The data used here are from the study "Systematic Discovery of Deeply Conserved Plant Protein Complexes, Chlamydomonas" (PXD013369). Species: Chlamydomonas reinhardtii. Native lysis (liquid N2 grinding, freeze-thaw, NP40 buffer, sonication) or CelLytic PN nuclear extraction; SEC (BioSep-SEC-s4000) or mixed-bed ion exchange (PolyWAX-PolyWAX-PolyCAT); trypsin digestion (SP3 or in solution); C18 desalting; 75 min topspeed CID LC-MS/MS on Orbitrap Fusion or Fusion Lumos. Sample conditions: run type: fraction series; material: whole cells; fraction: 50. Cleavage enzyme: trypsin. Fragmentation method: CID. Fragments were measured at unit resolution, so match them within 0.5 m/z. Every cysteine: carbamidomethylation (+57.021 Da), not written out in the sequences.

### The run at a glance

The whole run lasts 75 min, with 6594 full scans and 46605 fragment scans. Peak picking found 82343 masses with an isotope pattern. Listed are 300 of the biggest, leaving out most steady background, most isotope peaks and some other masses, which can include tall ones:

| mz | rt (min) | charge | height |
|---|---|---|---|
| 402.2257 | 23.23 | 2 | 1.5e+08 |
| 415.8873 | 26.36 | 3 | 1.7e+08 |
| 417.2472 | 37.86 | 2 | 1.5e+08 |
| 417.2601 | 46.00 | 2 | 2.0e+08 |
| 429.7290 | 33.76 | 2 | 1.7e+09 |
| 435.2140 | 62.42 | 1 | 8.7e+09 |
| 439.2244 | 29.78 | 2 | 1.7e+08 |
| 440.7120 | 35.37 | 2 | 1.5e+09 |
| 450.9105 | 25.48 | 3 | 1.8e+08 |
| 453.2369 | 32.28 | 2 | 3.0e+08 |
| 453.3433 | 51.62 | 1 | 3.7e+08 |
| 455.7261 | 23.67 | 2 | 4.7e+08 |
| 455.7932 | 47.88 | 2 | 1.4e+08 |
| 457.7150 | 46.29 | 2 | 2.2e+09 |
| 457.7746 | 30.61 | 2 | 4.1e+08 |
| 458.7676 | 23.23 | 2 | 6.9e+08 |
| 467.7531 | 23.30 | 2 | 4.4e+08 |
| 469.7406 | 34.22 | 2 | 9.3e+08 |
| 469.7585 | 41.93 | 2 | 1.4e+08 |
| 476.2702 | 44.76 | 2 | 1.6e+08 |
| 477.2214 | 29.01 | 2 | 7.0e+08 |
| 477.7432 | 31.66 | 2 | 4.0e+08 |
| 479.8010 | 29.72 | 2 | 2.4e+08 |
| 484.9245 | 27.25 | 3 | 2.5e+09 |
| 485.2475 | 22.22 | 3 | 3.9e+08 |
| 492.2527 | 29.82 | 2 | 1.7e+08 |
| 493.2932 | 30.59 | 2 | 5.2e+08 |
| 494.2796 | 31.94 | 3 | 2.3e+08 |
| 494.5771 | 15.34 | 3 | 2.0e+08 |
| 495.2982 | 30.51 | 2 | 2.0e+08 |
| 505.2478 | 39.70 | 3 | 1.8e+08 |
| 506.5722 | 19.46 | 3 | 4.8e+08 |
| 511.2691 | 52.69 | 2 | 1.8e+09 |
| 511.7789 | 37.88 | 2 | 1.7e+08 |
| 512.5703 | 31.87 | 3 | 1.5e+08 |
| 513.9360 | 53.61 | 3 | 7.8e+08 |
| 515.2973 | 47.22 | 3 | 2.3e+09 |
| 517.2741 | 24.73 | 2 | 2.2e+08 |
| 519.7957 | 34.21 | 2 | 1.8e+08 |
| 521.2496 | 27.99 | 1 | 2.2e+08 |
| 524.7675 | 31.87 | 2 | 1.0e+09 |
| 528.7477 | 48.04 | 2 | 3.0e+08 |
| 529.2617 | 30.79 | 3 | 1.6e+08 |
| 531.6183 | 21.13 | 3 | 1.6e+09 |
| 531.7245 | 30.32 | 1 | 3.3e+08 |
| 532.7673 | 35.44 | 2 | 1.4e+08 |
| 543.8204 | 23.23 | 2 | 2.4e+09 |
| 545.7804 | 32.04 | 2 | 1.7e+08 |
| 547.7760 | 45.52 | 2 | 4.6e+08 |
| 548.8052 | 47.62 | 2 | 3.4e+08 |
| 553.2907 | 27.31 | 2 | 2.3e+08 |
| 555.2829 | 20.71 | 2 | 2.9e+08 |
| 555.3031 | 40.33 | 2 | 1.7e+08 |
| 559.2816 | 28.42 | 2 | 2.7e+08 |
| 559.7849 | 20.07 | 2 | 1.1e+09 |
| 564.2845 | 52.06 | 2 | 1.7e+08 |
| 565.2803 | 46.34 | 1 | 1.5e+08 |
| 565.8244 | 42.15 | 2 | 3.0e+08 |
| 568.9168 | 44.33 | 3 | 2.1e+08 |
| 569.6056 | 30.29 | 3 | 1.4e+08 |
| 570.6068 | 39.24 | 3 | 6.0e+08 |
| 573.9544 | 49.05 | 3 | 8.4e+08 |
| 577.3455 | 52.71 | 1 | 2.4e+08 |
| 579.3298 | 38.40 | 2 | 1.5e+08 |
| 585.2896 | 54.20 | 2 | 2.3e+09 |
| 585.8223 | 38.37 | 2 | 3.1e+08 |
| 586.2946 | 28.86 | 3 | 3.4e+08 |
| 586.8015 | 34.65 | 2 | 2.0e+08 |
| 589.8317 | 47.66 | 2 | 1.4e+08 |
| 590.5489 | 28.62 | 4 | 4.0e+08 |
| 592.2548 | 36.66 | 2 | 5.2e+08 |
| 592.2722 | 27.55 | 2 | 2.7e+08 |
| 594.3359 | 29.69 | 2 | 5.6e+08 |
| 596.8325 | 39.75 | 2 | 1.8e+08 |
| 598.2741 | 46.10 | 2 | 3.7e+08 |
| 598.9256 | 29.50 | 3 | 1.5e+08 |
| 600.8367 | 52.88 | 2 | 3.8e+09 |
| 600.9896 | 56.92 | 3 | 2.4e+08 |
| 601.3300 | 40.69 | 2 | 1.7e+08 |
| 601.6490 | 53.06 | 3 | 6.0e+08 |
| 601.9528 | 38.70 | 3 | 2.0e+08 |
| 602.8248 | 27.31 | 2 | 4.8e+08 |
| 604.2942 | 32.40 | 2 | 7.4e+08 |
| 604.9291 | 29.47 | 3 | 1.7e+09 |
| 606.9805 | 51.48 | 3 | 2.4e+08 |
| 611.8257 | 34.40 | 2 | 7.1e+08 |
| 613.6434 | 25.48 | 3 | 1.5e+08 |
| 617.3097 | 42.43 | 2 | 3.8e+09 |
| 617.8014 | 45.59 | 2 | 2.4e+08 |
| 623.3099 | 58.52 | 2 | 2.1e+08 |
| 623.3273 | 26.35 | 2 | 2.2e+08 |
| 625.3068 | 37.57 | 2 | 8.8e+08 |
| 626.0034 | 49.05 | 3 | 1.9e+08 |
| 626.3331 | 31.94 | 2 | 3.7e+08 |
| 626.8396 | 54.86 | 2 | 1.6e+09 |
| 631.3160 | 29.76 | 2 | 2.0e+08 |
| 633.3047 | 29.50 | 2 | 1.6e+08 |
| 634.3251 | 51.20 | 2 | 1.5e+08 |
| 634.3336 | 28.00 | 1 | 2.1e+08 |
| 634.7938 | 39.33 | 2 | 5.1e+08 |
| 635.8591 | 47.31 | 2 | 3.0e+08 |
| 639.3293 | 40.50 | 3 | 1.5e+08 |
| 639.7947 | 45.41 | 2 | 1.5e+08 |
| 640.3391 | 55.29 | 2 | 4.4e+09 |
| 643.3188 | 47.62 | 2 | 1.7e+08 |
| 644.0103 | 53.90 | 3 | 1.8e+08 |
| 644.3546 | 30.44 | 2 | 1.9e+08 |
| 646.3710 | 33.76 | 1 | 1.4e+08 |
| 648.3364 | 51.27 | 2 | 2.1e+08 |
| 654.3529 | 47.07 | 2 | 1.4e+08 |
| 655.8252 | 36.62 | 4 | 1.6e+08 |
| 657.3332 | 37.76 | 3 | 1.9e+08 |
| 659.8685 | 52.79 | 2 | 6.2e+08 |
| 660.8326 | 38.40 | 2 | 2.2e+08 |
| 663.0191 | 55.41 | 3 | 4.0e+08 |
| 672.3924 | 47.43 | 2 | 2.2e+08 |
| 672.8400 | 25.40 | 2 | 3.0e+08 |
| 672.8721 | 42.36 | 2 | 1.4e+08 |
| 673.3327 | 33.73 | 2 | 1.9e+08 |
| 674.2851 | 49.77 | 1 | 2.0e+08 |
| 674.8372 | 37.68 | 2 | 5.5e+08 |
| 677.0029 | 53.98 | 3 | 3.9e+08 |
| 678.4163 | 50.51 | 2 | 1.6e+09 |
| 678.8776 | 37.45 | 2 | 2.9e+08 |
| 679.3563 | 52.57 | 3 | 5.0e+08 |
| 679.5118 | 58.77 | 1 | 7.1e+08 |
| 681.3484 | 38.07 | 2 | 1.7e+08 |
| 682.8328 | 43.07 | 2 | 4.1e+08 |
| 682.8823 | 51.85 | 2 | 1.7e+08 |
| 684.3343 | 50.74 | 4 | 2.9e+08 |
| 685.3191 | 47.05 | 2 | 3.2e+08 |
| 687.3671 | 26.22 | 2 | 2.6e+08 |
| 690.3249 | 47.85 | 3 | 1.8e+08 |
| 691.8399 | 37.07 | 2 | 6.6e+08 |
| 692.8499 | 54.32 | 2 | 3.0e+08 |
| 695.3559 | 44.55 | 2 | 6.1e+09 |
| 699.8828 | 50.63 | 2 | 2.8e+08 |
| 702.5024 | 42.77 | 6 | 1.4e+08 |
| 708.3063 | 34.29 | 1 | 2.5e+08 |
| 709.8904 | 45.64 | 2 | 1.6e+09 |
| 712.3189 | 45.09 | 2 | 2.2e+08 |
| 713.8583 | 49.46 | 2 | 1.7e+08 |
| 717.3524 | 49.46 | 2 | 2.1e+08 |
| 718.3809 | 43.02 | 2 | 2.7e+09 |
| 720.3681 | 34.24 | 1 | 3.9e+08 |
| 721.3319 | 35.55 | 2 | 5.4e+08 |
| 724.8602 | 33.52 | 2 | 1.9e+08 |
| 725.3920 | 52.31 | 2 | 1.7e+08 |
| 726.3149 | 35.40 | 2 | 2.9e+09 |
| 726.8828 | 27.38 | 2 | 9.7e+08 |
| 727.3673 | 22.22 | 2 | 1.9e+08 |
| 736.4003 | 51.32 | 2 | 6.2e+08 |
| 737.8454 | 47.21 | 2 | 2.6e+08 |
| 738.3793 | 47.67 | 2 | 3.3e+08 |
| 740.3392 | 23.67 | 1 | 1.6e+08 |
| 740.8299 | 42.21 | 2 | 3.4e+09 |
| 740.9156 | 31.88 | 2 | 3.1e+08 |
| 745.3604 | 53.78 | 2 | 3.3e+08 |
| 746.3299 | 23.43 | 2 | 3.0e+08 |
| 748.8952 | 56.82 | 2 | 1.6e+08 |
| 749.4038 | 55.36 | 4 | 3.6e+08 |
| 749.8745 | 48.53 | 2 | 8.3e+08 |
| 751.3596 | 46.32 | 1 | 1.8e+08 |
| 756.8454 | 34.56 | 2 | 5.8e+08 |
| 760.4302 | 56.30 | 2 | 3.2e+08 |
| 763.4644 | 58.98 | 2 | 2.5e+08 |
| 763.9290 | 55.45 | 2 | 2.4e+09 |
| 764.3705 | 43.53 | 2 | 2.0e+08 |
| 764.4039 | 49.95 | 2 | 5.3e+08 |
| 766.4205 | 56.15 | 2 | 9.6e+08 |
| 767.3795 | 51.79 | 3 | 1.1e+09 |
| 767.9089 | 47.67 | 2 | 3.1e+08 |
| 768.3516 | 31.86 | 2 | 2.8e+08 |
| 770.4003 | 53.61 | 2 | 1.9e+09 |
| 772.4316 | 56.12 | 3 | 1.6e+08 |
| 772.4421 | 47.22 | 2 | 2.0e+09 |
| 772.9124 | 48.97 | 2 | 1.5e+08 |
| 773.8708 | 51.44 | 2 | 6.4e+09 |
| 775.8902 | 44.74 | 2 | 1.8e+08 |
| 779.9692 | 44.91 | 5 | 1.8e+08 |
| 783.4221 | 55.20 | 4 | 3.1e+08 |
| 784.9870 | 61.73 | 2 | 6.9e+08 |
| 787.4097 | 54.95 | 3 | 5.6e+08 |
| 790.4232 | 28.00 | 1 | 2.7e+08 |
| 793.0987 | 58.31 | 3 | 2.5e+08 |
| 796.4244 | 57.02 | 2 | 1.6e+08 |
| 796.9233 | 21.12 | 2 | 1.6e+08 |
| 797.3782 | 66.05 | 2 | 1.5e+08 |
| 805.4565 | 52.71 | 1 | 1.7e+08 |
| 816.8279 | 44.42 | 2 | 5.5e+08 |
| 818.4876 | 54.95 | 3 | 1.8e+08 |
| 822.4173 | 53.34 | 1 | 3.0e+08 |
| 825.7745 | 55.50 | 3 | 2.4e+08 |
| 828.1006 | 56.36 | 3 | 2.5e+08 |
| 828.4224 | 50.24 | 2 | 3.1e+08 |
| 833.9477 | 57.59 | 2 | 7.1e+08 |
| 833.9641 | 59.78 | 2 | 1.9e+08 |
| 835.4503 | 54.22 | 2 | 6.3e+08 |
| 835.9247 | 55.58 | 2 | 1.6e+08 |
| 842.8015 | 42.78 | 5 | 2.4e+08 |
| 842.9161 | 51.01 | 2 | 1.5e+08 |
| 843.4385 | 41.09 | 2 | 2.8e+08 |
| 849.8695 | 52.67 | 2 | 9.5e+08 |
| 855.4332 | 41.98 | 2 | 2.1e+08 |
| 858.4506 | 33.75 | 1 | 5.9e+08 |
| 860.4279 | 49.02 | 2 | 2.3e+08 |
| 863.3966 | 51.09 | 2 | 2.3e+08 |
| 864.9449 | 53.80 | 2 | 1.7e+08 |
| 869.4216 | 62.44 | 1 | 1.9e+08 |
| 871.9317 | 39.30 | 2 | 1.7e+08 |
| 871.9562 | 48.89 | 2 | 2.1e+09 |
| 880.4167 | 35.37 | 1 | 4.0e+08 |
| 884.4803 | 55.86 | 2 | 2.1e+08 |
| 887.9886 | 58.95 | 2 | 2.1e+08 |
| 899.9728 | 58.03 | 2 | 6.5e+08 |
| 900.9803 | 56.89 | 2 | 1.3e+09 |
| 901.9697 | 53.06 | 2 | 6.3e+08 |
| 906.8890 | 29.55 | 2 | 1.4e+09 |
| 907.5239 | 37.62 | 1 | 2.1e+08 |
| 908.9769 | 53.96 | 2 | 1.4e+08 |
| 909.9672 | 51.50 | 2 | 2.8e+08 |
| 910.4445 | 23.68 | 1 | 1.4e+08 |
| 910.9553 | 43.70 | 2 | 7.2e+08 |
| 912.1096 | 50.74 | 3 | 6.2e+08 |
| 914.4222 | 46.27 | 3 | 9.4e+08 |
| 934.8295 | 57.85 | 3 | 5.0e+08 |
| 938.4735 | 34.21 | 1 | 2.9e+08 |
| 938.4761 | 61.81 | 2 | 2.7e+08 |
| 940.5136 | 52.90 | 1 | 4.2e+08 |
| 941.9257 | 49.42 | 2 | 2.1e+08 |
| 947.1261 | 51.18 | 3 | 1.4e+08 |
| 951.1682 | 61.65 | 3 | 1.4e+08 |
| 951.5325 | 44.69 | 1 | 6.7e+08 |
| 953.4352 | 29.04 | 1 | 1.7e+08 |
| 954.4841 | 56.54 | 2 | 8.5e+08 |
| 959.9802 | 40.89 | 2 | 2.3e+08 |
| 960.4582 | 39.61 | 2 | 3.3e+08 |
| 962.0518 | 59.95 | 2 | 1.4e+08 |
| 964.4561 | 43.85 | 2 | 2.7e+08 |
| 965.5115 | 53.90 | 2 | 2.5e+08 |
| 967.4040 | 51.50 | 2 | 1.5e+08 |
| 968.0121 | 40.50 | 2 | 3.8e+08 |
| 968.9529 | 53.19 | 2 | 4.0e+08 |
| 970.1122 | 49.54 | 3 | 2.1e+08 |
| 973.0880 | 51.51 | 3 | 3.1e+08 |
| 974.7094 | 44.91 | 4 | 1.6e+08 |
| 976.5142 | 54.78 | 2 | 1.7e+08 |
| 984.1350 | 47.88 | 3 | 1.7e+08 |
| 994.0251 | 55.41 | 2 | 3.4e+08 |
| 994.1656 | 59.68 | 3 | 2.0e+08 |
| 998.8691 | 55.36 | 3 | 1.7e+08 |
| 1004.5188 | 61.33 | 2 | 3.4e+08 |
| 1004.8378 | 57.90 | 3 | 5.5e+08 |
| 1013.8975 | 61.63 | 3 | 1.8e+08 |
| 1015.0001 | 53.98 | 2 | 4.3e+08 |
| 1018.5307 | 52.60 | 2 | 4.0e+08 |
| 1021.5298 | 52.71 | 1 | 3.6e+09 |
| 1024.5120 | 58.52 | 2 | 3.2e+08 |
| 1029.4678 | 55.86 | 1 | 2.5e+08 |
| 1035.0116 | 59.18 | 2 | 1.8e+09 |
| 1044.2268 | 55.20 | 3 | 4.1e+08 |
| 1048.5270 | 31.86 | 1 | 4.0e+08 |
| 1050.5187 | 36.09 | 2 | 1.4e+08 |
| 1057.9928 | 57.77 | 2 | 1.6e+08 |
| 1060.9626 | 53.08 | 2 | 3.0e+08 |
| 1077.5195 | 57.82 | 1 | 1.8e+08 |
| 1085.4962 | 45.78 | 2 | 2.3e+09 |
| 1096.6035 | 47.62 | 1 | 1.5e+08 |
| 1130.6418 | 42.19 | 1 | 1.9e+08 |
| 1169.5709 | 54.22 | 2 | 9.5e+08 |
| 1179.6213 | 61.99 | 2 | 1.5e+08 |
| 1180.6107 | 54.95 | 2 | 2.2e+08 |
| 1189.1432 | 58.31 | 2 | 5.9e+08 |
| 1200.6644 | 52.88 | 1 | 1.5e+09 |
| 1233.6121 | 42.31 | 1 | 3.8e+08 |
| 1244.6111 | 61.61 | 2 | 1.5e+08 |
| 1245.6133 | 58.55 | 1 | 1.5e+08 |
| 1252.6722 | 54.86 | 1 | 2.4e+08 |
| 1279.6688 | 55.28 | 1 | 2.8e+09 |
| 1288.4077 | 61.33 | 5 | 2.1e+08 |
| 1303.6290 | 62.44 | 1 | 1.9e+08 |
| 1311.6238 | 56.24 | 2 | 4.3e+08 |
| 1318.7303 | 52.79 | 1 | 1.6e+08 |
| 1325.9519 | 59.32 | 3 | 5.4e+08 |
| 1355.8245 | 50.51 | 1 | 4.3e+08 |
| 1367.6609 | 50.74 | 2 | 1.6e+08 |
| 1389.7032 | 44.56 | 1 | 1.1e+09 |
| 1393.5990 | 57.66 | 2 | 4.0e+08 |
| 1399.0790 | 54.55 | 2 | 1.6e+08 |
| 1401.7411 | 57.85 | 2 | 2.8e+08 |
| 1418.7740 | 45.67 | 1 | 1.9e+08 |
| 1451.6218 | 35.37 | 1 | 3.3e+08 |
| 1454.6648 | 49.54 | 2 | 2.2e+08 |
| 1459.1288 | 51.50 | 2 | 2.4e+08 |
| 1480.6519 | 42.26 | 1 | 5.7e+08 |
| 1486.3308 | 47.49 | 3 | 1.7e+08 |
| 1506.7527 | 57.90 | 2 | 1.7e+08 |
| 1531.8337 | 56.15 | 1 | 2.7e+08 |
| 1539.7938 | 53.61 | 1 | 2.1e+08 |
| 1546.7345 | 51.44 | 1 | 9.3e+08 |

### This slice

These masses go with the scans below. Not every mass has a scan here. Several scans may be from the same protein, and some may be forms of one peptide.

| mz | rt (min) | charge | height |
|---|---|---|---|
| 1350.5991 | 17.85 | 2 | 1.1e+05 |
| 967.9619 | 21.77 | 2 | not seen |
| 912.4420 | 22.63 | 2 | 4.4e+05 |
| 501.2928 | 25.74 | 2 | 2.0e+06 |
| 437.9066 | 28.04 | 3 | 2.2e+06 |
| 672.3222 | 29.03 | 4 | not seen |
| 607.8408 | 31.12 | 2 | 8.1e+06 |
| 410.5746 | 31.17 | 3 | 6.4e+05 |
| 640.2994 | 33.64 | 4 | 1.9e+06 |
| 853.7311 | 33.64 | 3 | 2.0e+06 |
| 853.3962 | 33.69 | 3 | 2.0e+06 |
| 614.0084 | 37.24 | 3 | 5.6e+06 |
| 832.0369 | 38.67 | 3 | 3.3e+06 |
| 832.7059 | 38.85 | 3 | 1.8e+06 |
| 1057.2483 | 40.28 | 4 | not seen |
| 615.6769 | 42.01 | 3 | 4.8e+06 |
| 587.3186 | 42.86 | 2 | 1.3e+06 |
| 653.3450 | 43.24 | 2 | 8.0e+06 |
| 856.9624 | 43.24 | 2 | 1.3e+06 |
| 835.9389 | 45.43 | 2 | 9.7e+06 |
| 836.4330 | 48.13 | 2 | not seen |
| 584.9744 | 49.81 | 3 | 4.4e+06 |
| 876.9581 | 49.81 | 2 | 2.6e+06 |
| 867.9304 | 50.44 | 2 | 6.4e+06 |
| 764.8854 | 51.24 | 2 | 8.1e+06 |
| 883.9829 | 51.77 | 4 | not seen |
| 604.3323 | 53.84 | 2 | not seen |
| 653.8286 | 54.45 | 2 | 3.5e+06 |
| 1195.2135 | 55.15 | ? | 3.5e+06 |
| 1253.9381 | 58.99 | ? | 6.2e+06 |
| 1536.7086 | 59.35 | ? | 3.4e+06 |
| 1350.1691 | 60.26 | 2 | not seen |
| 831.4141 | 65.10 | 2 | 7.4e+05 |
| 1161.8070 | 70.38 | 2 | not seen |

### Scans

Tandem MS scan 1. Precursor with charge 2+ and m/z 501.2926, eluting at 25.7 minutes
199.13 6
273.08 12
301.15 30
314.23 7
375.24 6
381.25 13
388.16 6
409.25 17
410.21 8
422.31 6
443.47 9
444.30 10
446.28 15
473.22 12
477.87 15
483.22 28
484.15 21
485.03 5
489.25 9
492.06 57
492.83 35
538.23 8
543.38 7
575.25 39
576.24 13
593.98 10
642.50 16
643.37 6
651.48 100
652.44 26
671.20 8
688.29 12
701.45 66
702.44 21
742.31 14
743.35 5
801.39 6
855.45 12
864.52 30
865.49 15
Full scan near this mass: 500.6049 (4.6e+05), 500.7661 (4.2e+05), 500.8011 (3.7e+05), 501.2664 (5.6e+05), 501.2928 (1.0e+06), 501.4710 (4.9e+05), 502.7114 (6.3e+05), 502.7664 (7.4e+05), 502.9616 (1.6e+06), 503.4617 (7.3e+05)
Matched peaks:
mz,ion
273.08,a2
301.15,b2
314.23,y3-NH3
388.16,b3
444.30,y4
492.06,prec-H2O^2
543.38,y5
671.20,b6
701.45,y7
702.44,y7+i
742.31,b7
743.35,b7+i
855.45,b8
864.52,y8
865.49,y8+i
Rank 1: HYSAVLALK, probability 0.99
Source protein: Lon N-terminal domain-containing protein (CHLRE_02g141550v5, A0A2K3E436)

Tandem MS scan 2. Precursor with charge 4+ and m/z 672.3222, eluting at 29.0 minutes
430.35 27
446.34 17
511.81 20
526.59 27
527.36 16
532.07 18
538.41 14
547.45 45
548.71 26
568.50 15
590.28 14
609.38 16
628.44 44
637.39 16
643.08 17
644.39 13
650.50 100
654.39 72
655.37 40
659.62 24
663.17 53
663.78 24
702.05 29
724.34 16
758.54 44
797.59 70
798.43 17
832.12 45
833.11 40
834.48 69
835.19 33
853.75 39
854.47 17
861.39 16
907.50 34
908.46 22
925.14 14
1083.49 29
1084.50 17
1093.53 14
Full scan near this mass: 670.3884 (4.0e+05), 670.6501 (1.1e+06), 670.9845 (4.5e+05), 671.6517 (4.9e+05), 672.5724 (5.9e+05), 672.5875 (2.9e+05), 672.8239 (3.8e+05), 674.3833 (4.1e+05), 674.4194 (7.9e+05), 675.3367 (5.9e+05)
Matched peaks:
mz,ion
446.34,b8^2
511.81,b9^2
532.07,y13^3
547.45,b10^2
643.08,y10^2
644.39,b12^2
702.05,b13^2
758.54,b14^2
797.59,y13^2
832.12,b15^2
834.48,y21^3
861.39,y7
1083.49,b19-H2O^2
1093.53,b10
Rank 1: GKGERPEHMAPPDIFYNEDEARK, probability 0.90
Source protein: 18S rRNA (Guanine-N(7))-methyltransferase (CHLRE_09g398104v5, A0A2K3DES7)

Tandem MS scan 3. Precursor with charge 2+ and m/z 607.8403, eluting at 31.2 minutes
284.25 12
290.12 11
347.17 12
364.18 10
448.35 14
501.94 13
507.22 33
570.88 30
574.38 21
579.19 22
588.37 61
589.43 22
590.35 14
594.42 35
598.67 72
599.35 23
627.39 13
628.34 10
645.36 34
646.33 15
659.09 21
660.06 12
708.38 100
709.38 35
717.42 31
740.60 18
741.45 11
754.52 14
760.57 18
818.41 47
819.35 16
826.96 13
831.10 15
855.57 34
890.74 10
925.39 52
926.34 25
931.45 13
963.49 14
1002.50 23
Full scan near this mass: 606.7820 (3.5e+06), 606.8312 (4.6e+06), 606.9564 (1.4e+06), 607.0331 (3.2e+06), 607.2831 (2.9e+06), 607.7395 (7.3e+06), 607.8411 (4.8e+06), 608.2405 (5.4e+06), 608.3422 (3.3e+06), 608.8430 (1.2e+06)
Matched peaks:
mz,ion
284.25,b3
501.94,y9^2
588.37,y5
589.43,y5+i
598.67,prec-H2O^2
627.39,b6
717.42,y6
818.41,y7
819.35,y7+i
931.45,y8
1002.50,y9
Rank 1: VLALTEPQTSR, probability 0.99
Source protein: Inositol-1-monophosphatase (CHLRE_02g085900v5, A8I8K4)

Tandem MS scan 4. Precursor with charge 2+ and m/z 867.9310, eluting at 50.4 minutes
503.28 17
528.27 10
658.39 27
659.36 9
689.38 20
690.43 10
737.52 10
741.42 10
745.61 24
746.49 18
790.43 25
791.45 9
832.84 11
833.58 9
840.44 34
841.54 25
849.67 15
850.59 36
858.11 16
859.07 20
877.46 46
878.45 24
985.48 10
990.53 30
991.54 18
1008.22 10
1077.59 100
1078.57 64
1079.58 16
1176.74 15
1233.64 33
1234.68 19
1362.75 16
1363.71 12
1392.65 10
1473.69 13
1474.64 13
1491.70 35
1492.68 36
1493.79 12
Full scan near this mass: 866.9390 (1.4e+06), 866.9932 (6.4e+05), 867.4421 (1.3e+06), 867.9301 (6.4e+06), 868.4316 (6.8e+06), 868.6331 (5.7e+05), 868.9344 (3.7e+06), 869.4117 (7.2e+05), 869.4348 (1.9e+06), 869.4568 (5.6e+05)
Matched peaks:
mz,ion
503.28,y4
658.39,b6
659.36,b6+i
689.38,y5
690.43,y5+i
790.43,y6
791.45,y6+i
840.44,b8-H2O
859.07,prec-H2O^2
877.46,y7
878.45,y7+i
990.53,y8
991.54,y8+i
1077.59,y9
1078.57,y9+i
1176.74,y10
1233.64,y11
1234.68,y11+i
1362.75,y12
1363.71,y12+i
1392.65,b12
1473.69,b13-H2O
1474.64,b13-H2O+i
1491.70,b13
1492.68,b13+i
Rank 1: MLQEGVSLSTWCVPK, probability 0.99
Source protein: Inositol-1-monophosphatase (CHLRE_02g085900v5, A8I8K4)

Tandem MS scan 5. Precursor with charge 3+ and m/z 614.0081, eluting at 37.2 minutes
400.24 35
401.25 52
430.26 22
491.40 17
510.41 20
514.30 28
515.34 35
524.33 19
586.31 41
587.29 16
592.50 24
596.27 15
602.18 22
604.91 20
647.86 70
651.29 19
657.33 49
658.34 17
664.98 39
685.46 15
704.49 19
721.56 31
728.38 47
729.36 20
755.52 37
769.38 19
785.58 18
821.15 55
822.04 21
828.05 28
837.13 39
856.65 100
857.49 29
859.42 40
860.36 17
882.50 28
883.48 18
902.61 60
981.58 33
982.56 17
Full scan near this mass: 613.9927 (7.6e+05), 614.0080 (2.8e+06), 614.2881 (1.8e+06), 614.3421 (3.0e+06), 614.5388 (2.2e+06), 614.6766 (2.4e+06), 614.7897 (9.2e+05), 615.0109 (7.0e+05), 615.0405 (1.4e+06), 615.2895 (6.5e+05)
Matched peaks:
mz,ion
400.24,y3
401.25,y11^3
430.26,y8^2
491.40,b10^2
515.34,y4
586.31,y5
587.29,y5+i
592.50,b12^2
657.33,y6
658.34,y6+i
664.98,y13^2
721.56,y14^2
728.38,y7
729.36,y7+i
769.38,b8
785.58,y15^2
821.15,y16^2
856.65,y17^2
859.42,y8
860.36,y8+i
882.50,b9
883.48,b9+i
981.58,b10
982.56,b10+i
Rank 1: KAAQLGAEIVMAAADKPR, probability 0.99
Source protein: Inositol-1-monophosphatase (CHLRE_02g085900v5, A8I8K4)

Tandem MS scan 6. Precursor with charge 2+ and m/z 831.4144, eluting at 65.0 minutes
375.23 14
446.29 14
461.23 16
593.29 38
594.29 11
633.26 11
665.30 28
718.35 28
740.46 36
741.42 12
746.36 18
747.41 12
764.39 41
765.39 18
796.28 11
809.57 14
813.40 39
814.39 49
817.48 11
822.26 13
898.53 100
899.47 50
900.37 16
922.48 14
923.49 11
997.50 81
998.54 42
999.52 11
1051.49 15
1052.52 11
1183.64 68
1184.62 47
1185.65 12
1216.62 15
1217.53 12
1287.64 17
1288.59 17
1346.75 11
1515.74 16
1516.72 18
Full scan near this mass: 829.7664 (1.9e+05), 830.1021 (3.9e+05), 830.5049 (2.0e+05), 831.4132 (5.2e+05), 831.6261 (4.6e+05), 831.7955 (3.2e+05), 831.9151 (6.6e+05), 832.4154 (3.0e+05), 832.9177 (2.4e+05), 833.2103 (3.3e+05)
Matched peaks:
mz,ion
375.23,y3
446.29,y4
461.23,b4-H2O
593.29,y5
594.29,y5+i
665.30,b5
740.46,y6
741.42,y6+i
746.36,b6-H2O
764.39,b6
765.39,b6+i
817.48,b7-H2O
822.26,prec-H2O^2
898.53,y8
899.47,y8+i
922.48,b8
997.50,y9
998.54,y9+i
1051.49,b9-H2O
1052.52,b9-H2O+i
1183.64,y10
1184.62,y10+i
1216.62,b10
1217.53,b10+i
1287.64,b11
1346.75,y11
1515.74,b13
1516.72,b13+i
Rank 1: DLSYWVASFFADIK, probability 0.99
Source protein: Lon N-terminal domain-containing protein (CHLRE_02g141550v5, A0A2K3E436)

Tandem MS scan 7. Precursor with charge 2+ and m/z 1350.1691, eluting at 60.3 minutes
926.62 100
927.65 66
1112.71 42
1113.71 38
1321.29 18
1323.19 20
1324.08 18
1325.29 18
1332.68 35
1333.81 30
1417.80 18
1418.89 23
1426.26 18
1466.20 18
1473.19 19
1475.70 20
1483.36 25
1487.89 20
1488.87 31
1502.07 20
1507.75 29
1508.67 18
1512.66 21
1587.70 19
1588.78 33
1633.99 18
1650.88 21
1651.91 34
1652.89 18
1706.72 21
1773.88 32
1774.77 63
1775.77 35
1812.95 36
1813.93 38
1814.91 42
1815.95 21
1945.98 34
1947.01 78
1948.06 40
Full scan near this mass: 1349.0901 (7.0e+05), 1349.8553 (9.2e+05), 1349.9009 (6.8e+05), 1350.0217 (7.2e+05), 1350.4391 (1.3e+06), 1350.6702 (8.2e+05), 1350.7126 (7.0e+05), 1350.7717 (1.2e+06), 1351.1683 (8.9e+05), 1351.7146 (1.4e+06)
Matched peaks:
mz,ion
926.62,y8
927.65,y8+i
1112.71,y9
1113.71,y9+i
1487.89,y12
1587.70,b14
1650.88,y13
1773.88,b15
1813.93,y14
1814.91,y14+i
Rank 1: DAVVTTEAVYYEDMWPQLTVLQK, probability 0.60
Source protein: Inositol-1-monophosphatase (CHLRE_02g085900v5, A8I8K4), if the peptide is right

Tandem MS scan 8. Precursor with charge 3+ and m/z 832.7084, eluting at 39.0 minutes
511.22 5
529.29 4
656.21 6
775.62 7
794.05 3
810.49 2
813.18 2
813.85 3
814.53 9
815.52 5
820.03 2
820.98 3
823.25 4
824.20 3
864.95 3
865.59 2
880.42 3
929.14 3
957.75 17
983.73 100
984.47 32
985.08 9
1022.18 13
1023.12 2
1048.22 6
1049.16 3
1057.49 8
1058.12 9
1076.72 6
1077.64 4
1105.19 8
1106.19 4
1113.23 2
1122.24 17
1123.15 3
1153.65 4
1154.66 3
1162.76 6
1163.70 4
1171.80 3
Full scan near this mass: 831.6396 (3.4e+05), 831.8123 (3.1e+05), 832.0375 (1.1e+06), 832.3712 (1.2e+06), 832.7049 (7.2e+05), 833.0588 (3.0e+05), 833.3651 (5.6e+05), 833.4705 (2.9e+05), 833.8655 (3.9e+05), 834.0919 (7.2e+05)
Matched peaks:
mz,ion
511.22,b6-H2O
529.29,b6
864.95,b17^2
983.73,y18^2
1048.22,y19^2
1076.72,y20^2
1105.19,y21^2
1162.76,y22^2
Rank 1: GLDGGEPEDEEEEAAAEHVQVAGR selected as M+2, probability 0.90
Source protein: 18S rRNA (Guanine-N(7))-methyltransferase (CHLRE_09g398104v5, A0A2K3DES7)

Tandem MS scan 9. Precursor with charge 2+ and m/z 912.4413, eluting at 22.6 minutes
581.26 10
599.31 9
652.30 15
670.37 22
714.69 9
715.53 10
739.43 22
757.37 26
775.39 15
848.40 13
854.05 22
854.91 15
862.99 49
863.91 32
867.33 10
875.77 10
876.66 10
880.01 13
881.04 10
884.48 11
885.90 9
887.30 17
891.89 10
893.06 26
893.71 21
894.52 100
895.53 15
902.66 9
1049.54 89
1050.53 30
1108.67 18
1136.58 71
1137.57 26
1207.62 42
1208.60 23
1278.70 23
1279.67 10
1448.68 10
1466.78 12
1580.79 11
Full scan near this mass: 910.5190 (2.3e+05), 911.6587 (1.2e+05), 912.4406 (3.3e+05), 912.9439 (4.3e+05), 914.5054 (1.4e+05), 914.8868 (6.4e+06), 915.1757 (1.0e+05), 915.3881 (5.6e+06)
Matched peaks:
mz,ion
599.31,b8-H2O
670.37,b9-H2O
757.37,b10-H2O
775.39,b10
848.40,y8-NH3
1049.54,y10
1050.53,y10+i
1136.58,y11
1137.57,y11+i
1207.62,y12
1208.60,y12+i
1278.70,y13
1279.67,y13+i
1448.68,b17-H2O
1466.78,b17
1580.79,b18
Rank 1: STAAGGTAASPSSSYAVNPK, probability 0.90
Source protein: Uncharacterized protein (CHLRE_10g419050v5, A0A2K3D909)

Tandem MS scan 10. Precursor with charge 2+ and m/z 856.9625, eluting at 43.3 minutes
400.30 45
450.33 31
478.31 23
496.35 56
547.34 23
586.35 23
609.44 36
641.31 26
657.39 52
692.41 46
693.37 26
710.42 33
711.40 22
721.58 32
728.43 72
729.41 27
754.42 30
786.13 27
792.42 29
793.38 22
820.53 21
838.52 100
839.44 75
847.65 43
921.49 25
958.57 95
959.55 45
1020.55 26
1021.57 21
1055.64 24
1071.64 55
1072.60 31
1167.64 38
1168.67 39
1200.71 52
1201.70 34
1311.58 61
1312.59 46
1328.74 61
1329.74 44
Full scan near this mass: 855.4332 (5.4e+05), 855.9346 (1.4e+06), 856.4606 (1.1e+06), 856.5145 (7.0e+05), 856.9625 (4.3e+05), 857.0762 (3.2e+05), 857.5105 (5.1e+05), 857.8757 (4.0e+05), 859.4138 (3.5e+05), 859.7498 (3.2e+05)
Matched peaks:
mz,ion
400.30,y3
586.35,y5
641.31,b7
657.39,y6
721.58,y14^2
728.43,y7
729.41,y7+i
754.42,b8
847.65,prec-H2O^2
958.57,y9
959.55,y9+i
1055.64,b11
1071.64,y10
1072.60,y10+i
1200.71,y11
1201.70,y11+i
1328.74,y13
1329.74,y13+i
Rank 1: AAQLGAEIVMAAADKPR selected as M+1, probability 0.99
Source protein: Inositol-1-monophosphatase (CHLRE_02g085900v5, A8I8K4)

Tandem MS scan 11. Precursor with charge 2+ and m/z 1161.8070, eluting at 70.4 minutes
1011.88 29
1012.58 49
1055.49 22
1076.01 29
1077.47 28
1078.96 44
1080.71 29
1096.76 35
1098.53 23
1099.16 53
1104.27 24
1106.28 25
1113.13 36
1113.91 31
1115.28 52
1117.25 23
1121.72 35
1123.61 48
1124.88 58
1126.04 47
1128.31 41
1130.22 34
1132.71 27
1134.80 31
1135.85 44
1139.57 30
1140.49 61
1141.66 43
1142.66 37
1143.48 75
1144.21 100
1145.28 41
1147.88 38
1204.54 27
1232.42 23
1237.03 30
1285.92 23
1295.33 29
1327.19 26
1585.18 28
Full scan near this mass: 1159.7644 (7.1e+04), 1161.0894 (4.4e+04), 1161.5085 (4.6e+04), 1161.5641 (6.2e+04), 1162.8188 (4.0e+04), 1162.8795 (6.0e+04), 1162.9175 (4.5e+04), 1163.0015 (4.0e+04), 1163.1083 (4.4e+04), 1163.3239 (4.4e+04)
Matched peaks: no assignments
Rank 1: not identified

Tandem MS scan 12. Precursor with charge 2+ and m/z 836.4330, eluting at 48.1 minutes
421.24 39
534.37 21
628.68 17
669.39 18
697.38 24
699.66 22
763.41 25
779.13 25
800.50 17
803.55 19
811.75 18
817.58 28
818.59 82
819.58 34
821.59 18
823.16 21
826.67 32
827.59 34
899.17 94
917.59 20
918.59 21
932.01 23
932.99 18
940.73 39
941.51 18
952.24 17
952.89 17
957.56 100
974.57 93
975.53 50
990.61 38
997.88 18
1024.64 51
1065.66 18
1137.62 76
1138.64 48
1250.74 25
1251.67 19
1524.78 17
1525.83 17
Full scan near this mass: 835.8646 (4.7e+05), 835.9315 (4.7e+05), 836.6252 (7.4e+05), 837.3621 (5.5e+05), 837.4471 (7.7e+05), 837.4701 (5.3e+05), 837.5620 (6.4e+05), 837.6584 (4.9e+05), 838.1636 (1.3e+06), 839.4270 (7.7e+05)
Matched peaks:
mz,ion
421.24,b3
534.37,b4
669.39,a5
697.38,b5
699.66,y12^2
803.55,y7
826.67,prec-H2O^2
917.59,y8
957.56,y9-NH3
974.57,y9
975.53,y9+i
1137.62,y10
1138.64,y10+i
1250.74,y11
1251.67,y11+i
1524.78,b13
1525.83,b13+i
Rank 1: CLFLYGNQTSQVIK selected as M+1, probability 0.98
Source protein: Ribosome production factor 2 homolog (CHLRE_03g197000v5, A8IWU0)

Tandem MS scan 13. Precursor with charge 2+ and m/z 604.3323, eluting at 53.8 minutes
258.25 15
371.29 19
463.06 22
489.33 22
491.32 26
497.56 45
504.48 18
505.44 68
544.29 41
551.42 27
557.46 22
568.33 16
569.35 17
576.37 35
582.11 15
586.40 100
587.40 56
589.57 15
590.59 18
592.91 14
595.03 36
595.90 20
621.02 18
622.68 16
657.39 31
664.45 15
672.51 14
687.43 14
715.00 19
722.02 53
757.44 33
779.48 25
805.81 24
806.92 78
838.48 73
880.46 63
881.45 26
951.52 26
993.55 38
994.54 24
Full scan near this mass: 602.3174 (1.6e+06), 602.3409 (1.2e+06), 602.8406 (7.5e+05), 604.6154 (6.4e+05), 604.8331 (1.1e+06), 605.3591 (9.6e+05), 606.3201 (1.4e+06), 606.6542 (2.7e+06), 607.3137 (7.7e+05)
Matched peaks:
mz,ion
371.29,y3-NH3
497.56,y8^2
544.29,b5
551.42,y4
595.03,prec-H2O^2
657.39,b6
664.45,y5
779.48,y6
880.46,y7
881.45,y7+i
993.55,y8
994.54,y8+i
Rank 1: DVITDLYQLK, probability 0.99
Source protein: Ribosome production factor 2 homolog (CHLRE_03g197000v5, A8IWU0)

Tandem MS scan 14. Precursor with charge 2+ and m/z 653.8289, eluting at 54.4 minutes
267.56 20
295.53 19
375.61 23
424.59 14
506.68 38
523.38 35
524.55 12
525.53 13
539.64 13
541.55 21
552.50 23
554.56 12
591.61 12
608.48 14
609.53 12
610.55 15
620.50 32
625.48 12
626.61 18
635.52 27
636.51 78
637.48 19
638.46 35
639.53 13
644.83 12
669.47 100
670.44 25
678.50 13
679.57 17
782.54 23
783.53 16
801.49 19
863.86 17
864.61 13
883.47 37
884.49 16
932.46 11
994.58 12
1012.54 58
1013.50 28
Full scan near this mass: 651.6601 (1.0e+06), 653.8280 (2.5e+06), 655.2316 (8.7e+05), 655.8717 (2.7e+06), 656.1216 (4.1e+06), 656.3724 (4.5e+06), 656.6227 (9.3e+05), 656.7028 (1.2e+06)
Matched peaks:
mz,ion
506.68,y4 or y8^2
525.53,b4
620.50,b5-H2O
638.46,b5
639.53,b5+i
644.83,prec-H2O^2
669.47,y5
670.44,y5+i
782.54,y6
801.49,b6
883.47,y7
884.49,y7+i
932.46,b7
994.58,y8-H2O
1012.54,y8
1013.50,y8+i
Rank 1: FFETLYMSLR, probability 0.99
Source protein: 18S rRNA (Guanine-N(7))-methyltransferase (CHLRE_09g398104v5, A0A2K3DES7)

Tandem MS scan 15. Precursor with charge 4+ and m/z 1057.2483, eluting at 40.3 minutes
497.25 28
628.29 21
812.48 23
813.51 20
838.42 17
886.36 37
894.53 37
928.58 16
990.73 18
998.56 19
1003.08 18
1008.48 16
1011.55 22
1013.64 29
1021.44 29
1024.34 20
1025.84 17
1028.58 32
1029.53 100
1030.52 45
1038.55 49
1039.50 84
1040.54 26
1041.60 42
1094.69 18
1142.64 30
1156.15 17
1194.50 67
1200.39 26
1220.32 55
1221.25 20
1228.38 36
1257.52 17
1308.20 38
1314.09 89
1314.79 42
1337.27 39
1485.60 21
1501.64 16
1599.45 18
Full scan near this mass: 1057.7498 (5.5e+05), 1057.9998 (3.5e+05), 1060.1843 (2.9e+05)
Matched peaks: no assignments
Rank 1: no confident match

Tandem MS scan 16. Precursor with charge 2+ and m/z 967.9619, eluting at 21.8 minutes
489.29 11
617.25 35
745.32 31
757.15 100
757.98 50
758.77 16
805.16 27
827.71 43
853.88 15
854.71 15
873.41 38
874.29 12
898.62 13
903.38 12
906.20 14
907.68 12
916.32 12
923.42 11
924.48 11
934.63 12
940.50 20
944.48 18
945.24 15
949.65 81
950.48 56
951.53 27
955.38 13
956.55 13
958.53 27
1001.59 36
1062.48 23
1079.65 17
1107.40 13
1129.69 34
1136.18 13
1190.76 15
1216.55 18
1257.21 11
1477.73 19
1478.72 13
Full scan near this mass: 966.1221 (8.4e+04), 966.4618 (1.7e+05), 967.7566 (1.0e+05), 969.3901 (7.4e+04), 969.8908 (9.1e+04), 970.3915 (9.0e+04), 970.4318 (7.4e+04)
Matched peaks:
mz,ion
489.29,y5
617.25,y7
745.32,y9
853.88,y22^2
873.41,y11
874.29,y11+i
903.38,y23^2
916.32,b11-H2O
934.63,b11
944.48,y12
1001.59,y13
1062.48,b13
1129.69,y15
1190.76,b15
1216.55,y16
1477.73,y19
1478.72,y19+i
Rank 1: EVSAASSSSGAGAGAGAGAGGSLR, probability 0.90
Source protein: Uncharacterized protein (CHLRE_16g669750v5, A0A2K3CUA6)

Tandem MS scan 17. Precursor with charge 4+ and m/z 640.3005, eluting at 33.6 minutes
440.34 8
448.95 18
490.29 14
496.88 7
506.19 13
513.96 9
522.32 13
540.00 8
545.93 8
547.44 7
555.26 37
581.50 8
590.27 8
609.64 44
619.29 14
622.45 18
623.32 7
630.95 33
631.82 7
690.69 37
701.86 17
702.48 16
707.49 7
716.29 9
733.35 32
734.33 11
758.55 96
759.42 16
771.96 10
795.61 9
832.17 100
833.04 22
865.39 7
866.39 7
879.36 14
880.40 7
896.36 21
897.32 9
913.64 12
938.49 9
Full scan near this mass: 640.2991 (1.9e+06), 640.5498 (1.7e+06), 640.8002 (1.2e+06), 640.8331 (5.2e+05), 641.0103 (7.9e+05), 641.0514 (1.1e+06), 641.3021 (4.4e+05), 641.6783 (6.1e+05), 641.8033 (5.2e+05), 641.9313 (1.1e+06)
Compared with scan 2, this peptide measures about 128.09 Da lighter. The peaks in common include that scan's b10^2, b13^2, b14^2 and b15^2. Moved by the same mass: that scan's y7 to 733.35 (y6 here).
Matched peaks:
mz,ion
448.95,y7^2
490.29,y4
506.19,b14^3
522.32,y8^2
547.44,b10^2
555.26,b15^3
609.64,b16^3
619.29,y5
690.69,b18^3
701.86,b13^2
716.29,y6-NH3
733.35,y6
734.33,y6+i
758.55,b14^2
771.96,b20^3
795.61,b21^3
832.17,b15^2
879.36,y7-NH3
880.40,y7-NH3+i
896.36,y7
897.32,y7+i
913.64,b16^2
Rank 1: GKGERPEHMAPPDIFYNEDEAR, probability 0.90
Source protein: 18S rRNA (Guanine-N(7))-methyltransferase (CHLRE_09g398104v5, A0A2K3DES7)

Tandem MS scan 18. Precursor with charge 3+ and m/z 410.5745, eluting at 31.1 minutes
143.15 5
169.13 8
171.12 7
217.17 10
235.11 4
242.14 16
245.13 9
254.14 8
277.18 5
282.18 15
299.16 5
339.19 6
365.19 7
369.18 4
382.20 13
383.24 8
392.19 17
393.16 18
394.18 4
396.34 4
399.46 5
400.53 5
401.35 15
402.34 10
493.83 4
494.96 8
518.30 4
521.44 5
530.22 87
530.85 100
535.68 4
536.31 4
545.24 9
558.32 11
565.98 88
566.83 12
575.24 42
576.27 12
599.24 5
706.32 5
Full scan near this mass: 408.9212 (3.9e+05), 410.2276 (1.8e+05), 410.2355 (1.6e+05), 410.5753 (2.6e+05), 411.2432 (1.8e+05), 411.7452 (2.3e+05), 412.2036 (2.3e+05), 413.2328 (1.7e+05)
Matched peaks:
mz,ion
143.15,a2
171.12,b2
242.14,b3
392.19,b8^2
494.96,y9^2
518.30,y5
530.22,y10^2
565.98,y11^2
599.24,b6
Rank 1: VAAEDLLATAKK, probability 0.90
Source protein: Inositol-1-monophosphatase (CHLRE_02g085900v5, A8I8K4)

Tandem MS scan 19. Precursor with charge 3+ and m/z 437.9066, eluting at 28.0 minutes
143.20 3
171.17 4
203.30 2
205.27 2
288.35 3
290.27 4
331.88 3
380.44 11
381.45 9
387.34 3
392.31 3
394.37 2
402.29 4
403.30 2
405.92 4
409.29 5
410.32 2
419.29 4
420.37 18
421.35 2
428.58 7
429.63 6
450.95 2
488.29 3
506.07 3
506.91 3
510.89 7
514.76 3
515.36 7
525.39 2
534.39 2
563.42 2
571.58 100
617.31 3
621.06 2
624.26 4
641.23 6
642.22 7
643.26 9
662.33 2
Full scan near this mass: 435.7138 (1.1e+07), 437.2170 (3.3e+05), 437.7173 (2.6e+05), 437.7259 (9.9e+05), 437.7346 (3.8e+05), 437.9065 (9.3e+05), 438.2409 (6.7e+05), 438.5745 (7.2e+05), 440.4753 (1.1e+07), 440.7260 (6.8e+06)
Matched peaks:
mz,ion
171.17,b2
525.39,b5
571.58,y9^2
621.06,y10^2
624.26,y5
Rank 1: AVLQIYPENHK, probability 0.99
Source protein: 18S rRNA (Guanine-N(7))-methyltransferase (CHLRE_09g398104v5, A0A2K3DES7)

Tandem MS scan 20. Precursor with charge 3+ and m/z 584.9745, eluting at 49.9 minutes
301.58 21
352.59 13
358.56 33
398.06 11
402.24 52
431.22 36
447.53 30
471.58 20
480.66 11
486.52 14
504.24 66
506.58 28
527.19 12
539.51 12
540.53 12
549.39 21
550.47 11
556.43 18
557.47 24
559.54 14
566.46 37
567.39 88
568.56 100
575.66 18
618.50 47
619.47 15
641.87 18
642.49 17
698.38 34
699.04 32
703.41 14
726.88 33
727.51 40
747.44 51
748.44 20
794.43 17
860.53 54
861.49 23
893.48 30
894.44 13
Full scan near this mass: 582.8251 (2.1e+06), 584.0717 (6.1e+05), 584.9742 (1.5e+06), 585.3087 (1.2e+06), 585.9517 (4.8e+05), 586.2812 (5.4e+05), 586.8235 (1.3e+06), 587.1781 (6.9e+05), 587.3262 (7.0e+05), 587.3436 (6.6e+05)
Matched peaks:
mz,ion
358.56,y4
398.06,b8^2
431.22,y8^2
447.53,b9^2
471.58,y5
480.66,y9^2
504.24,b10^2
506.58,b5
559.54,b6-H2O or b11-H2O^2
568.56,b11^2
618.50,y6
619.47,y6+i
641.87,b12^2
698.38,b13^2
726.88,b14^2
747.44,y7
748.44,y7+i
794.43,b8
860.53,y8
861.49,y8+i
893.48,b9
894.44,b9+i
Rank 1: HATPVAGCVIEFLGGPK, probability 0.99
Source protein: Inositol-1-monophosphatase (CHLRE_02g085900v5, A8I8K4)

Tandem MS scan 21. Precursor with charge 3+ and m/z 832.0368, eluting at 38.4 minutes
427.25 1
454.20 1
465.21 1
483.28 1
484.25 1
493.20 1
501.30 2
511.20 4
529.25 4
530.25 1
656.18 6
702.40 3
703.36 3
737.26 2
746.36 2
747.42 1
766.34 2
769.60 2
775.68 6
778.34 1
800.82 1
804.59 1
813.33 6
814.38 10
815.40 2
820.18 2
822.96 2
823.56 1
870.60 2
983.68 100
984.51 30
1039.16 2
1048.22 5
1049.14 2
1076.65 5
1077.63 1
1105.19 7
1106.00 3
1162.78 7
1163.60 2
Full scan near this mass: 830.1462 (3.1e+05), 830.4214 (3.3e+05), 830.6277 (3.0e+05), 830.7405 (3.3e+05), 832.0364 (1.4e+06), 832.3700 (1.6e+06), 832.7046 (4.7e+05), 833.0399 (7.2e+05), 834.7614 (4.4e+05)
Matched peaks:
mz,ion
511.20,b6-H2O
529.25,b6
656.18,y18^3
775.68,y22^3
870.60,y16^2
983.68,y18^2
1048.22,y19^2
1076.65,y20^2
1105.19,y21^2
1162.78,y22^2
Rank 1: GLDGGEPEDEEEEAAAEHVQVAGR, probability 0.90
Source protein: 18S rRNA (Guanine-N(7))-methyltransferase (CHLRE_09g398104v5, A0A2K3DES7)

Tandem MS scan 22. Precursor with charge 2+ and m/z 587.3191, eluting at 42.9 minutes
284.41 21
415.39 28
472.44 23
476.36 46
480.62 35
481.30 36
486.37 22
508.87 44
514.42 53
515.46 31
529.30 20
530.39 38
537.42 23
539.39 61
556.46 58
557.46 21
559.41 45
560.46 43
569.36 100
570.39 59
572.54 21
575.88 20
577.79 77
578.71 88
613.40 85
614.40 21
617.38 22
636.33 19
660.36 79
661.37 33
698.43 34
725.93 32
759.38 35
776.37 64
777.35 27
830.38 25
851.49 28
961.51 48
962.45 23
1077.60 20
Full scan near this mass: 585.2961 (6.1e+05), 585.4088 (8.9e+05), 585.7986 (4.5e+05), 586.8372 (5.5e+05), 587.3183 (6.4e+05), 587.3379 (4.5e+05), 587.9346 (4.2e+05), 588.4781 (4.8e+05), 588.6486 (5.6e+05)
Matched peaks:
mz,ion
415.39,b4
472.44,y9-H2O^2
476.36,y4
481.30,y9^2
486.37,a5
514.42,b5
578.71,prec-H2O^2
660.36,y6
661.37,y6+i
698.43,b7
759.38,y7
830.38,y8
961.51,y9
962.45,y9+i
Rank 1: VIMAVALDDAR, probability 0.99
Source protein: Ribosome production factor 2 homolog (CHLRE_03g197000v5, A8IWU0)

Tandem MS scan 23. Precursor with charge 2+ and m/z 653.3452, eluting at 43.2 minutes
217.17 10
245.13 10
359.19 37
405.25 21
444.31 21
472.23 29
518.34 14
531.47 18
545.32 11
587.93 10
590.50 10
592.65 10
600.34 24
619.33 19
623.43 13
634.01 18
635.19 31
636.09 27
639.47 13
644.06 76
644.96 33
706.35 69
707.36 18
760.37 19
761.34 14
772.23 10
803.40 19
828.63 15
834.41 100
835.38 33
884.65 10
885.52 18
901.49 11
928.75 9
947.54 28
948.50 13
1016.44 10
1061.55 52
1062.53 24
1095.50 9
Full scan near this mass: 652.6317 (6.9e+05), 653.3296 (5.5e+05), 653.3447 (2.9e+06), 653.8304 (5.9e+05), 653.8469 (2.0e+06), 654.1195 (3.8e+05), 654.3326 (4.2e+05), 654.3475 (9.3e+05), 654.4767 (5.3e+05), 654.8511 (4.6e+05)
Matched peaks:
mz,ion
217.17,a2
245.13,b2
359.19,b3
405.25,y3
444.31,a4
472.23,b4
518.34,y4
531.47,y9^2
587.93,y10^2
600.34,b5
619.33,y5
644.06,prec-H2O^2
706.35,y6
707.36,y6+i
760.37,a7
834.41,y7
835.38,y7+i
901.49,b8
947.54,y8
948.50,y8+i
1061.55,y9
1062.53,y9+i
Rank 1: MINIQSTLTER, probability 0.99
Source protein: 18S rRNA (Guanine-N(7))-methyltransferase (CHLRE_09g398104v5, A0A2K3DES7)

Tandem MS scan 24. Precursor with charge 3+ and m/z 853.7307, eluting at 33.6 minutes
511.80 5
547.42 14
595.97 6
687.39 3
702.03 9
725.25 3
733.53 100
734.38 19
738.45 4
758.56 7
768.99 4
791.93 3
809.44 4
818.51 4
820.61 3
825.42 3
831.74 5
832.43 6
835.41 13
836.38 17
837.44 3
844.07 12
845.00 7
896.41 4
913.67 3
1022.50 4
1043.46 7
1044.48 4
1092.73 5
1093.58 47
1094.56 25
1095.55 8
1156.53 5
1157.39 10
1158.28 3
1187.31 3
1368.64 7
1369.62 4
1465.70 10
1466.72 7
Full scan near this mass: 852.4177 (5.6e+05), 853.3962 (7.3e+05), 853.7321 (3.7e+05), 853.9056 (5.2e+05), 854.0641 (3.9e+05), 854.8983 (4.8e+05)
Matched peaks:
mz,ion
511.80,b9^2
547.42,b10^2
595.97,b11^2
702.03,b13^2
733.53,y12^2
758.56,b14^2
768.99,y13^2
825.42,y14-H2O^2
896.41,y7
913.67,b16^2
1022.50,b9
1043.46,y8
1044.48,y8+i
1092.73,b19^2
1093.58,b10
1094.56,b10+i
1156.53,y9
1157.39,b20^2
1187.31,y20^2
1368.64,y11
1369.62,y11+i
1465.70,y12
1466.72,y12+i
Rank 1: GKGERPEHMAPPDIFYNEDEAR selected as M+1, probability 0.98
Source protein: 18S rRNA (Guanine-N(7))-methyltransferase (CHLRE_09g398104v5, A0A2K3DES7)

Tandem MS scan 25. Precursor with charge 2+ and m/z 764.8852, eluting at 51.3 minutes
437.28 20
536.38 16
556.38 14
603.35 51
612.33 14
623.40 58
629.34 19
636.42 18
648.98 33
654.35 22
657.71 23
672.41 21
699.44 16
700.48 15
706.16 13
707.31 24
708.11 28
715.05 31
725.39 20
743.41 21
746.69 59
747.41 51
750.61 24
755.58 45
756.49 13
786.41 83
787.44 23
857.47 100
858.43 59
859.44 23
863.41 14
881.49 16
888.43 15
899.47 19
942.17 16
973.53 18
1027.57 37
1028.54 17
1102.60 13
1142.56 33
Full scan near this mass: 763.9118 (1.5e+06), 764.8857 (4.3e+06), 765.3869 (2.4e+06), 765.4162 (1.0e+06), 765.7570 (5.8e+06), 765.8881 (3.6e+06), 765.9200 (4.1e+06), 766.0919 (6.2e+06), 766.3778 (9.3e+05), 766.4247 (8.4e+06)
Matched peaks:
mz,ion
437.28,y3
536.38,y4
623.40,y5
654.35,b7-H2O
672.41,b7
725.39,b8-H2O
743.41,b8
755.58,prec-H2O^2
786.41,y6
787.44,y6+i
857.47,y7
858.43,y7+i
888.43,b9-H2O
1027.57,y9
1028.54,y9+i
1142.56,y10
Rank 1: LTTADGLAYSVFDR, probability 0.99
Source protein: Inositol-1-monophosphatase (CHLRE_02g085900v5, A8I8K4)

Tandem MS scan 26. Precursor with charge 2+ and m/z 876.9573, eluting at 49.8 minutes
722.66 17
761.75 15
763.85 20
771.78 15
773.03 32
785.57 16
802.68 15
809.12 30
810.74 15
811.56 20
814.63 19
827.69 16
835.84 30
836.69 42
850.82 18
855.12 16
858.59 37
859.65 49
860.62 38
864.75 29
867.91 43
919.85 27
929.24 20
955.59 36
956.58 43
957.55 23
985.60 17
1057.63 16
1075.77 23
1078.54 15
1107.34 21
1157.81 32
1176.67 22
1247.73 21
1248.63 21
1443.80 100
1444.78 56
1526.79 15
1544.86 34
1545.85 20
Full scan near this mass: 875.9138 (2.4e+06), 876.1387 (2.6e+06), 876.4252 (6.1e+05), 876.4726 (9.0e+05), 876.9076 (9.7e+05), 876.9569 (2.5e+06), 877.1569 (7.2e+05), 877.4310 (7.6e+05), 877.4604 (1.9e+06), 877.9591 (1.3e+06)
Matched peaks:
mz,ion
722.66,y14^2
773.03,y15^2
867.91,prec-H2O^2
1176.67,y11
1247.73,y12
1443.80,y14
1444.78,y14+i
1544.86,y15
1545.85,y15+i
Rank 1: HATPVAGCVIEFLGGPK, probability 0.90
Source protein: Inositol-1-monophosphatase (CHLRE_02g085900v5, A8I8K4)

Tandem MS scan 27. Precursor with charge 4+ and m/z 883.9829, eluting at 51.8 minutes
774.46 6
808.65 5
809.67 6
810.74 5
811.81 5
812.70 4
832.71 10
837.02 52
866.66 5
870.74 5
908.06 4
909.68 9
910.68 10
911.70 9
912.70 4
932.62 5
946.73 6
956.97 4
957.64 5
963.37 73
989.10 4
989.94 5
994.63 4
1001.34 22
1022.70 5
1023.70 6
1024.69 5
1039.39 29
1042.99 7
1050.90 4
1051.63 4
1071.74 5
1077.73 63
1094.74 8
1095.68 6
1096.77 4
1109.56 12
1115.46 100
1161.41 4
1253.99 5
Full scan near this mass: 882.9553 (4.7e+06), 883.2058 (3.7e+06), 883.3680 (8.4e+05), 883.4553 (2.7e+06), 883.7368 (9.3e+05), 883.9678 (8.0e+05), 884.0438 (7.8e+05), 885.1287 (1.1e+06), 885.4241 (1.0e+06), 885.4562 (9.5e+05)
Matched peaks: no assignments
Rank 1: unidentified

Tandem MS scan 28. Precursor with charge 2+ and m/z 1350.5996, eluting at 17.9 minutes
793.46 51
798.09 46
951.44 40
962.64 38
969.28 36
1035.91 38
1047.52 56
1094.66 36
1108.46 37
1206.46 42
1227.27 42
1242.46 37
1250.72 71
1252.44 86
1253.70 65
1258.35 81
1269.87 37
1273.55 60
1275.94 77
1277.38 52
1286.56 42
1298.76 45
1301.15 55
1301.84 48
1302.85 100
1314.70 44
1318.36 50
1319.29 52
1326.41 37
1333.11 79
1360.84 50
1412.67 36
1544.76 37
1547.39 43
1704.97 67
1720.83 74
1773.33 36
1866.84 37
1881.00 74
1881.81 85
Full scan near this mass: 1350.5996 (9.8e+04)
Matched peaks: no assignments
Rank 1: unknown

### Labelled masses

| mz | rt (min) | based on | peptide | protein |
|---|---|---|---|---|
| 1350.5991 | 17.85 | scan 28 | unknown | - |
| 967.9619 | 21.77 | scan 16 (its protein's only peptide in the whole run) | EVSAASSSSGAGAGAGAGAGGSLR | Uncharacterized protein (A0A2K3CUA6) (rests on one peptide) |
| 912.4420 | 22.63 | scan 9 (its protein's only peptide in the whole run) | STAAGGTAASPSSSYAVNPK | Uncharacterized protein (A0A2K3D909) (rests on one peptide) |
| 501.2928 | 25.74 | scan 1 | HYSAVLALK | Lon N-terminal domain-containing protein (A0A2K3E436) |
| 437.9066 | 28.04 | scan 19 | AVLQIYPENHK | 18S rRNA (Guanine-N(7))-methyltransferase (A0A2K3DES7) |
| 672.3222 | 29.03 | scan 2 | GKGERPEHMAPPDIFYNEDEARK | 18S rRNA (Guanine-N(7))-methyltransferase (A0A2K3DES7) |
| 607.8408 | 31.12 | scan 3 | VLALTEPQTSR | Inositol-1-monophosphatase (A8I8K4) |
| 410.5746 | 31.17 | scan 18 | VAAEDLLATAKK | Inositol-1-monophosphatase (A8I8K4) |
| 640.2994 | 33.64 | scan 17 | GKGERPEHMAPPDIFYNEDEAR | 18S rRNA (Guanine-N(7))-methyltransferase (A0A2K3DES7) |
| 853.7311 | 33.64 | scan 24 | GKGERPEHMAPPDIFYNEDEAR selected as M+1 | 18S rRNA (Guanine-N(7))-methyltransferase (A0A2K3DES7) |
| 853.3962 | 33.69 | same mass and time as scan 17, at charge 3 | GKGERPEHMAPPDIFYNEDEAR | 18S rRNA (Guanine-N(7))-methyltransferase (A0A2K3DES7) |
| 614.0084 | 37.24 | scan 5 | KAAQLGAEIVMAAADKPR | Inositol-1-monophosphatase (A8I8K4) |
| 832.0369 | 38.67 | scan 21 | GLDGGEPEDEEEEAAAEHVQVAGR | 18S rRNA (Guanine-N(7))-methyltransferase (A0A2K3DES7) |
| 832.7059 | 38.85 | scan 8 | GLDGGEPEDEEEEAAAEHVQVAGR selected as M+2 | 18S rRNA (Guanine-N(7))-methyltransferase (A0A2K3DES7) |
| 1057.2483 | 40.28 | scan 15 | unknown | - |
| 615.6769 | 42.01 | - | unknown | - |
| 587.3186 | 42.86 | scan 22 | VIMAVALDDAR | Ribosome production factor 2 homolog (A8IWU0) |
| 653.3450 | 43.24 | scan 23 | MINIQSTLTER | 18S rRNA (Guanine-N(7))-methyltransferase (A0A2K3DES7) |
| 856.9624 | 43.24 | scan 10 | AAQLGAEIVMAAADKPR selected as M+1 | Inositol-1-monophosphatase (A8I8K4) |
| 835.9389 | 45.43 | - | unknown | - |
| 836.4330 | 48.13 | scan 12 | CLFLYGNQTSQVIK selected as M+1 | Ribosome production factor 2 homolog (A8IWU0) |
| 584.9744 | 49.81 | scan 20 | HATPVAGCVIEFLGGPK | Inositol-1-monophosphatase (A8I8K4) |
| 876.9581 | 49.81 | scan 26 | HATPVAGCVIEFLGGPK | Inositol-1-monophosphatase (A8I8K4) |
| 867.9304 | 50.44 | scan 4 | MLQEGVSLSTWCVPK | Inositol-1-monophosphatase (A8I8K4) |
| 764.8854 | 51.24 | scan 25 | LTTADGLAYSVFDR | Inositol-1-monophosphatase (A8I8K4) |
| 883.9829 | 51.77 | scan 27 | unknown | - |
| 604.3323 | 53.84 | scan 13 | DVITDLYQLK | Ribosome production factor 2 homolog (A8IWU0) |
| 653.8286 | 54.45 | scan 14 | FFETLYMSLR | 18S rRNA (Guanine-N(7))-methyltransferase (A0A2K3DES7) |
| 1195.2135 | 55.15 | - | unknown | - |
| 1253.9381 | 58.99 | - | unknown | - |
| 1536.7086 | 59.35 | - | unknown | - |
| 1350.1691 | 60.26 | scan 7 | DAVVTTEAVYYEDMWPQLTVLQK (uncertain) | Inositol-1-monophosphatase (A8I8K4), if the peptide is right |
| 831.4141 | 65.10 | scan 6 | DLSYWVASFFADIK | Lon N-terminal domain-containing protein (A0A2K3E436) |
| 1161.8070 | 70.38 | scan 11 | unknown | - |

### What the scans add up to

- Scans 1 and 6: 2 peptides of Lon N-terminal domain-containing protein (CHLRE_02g141550v5, A0A2K3E436). These scans cover residues 157-170 and 199-207 of its 230 residues.
- Scans 2, 8, 14, 17, 19, 21, 23 and 24: 6 peptides of 18S rRNA (Guanine-N(7))-methyltransferase (CHLRE_09g398104v5, A0A2K3DES7). These scans cover residues 2-24, 31-41, 145-154, 159-169 and 217-240 of its 290 residues.
- Scans 3, 4, 5, 10, 18, 20, 25 and 26: 7 peptides of Inositol-1-monophosphatase (CHLRE_02g085900v5, A8I8K4). These scans cover residues 35-63, 142-158, 266-279 and 292-317 of its 329 residues. Scan 7 may belong here too.
- Scans 12, 13 and 22: 3 peptides of Ribosome production factor 2 homolog (CHLRE_03g197000v5, A8IWU0). These scans cover residues 42-65 and 197-207 of its 330 residues.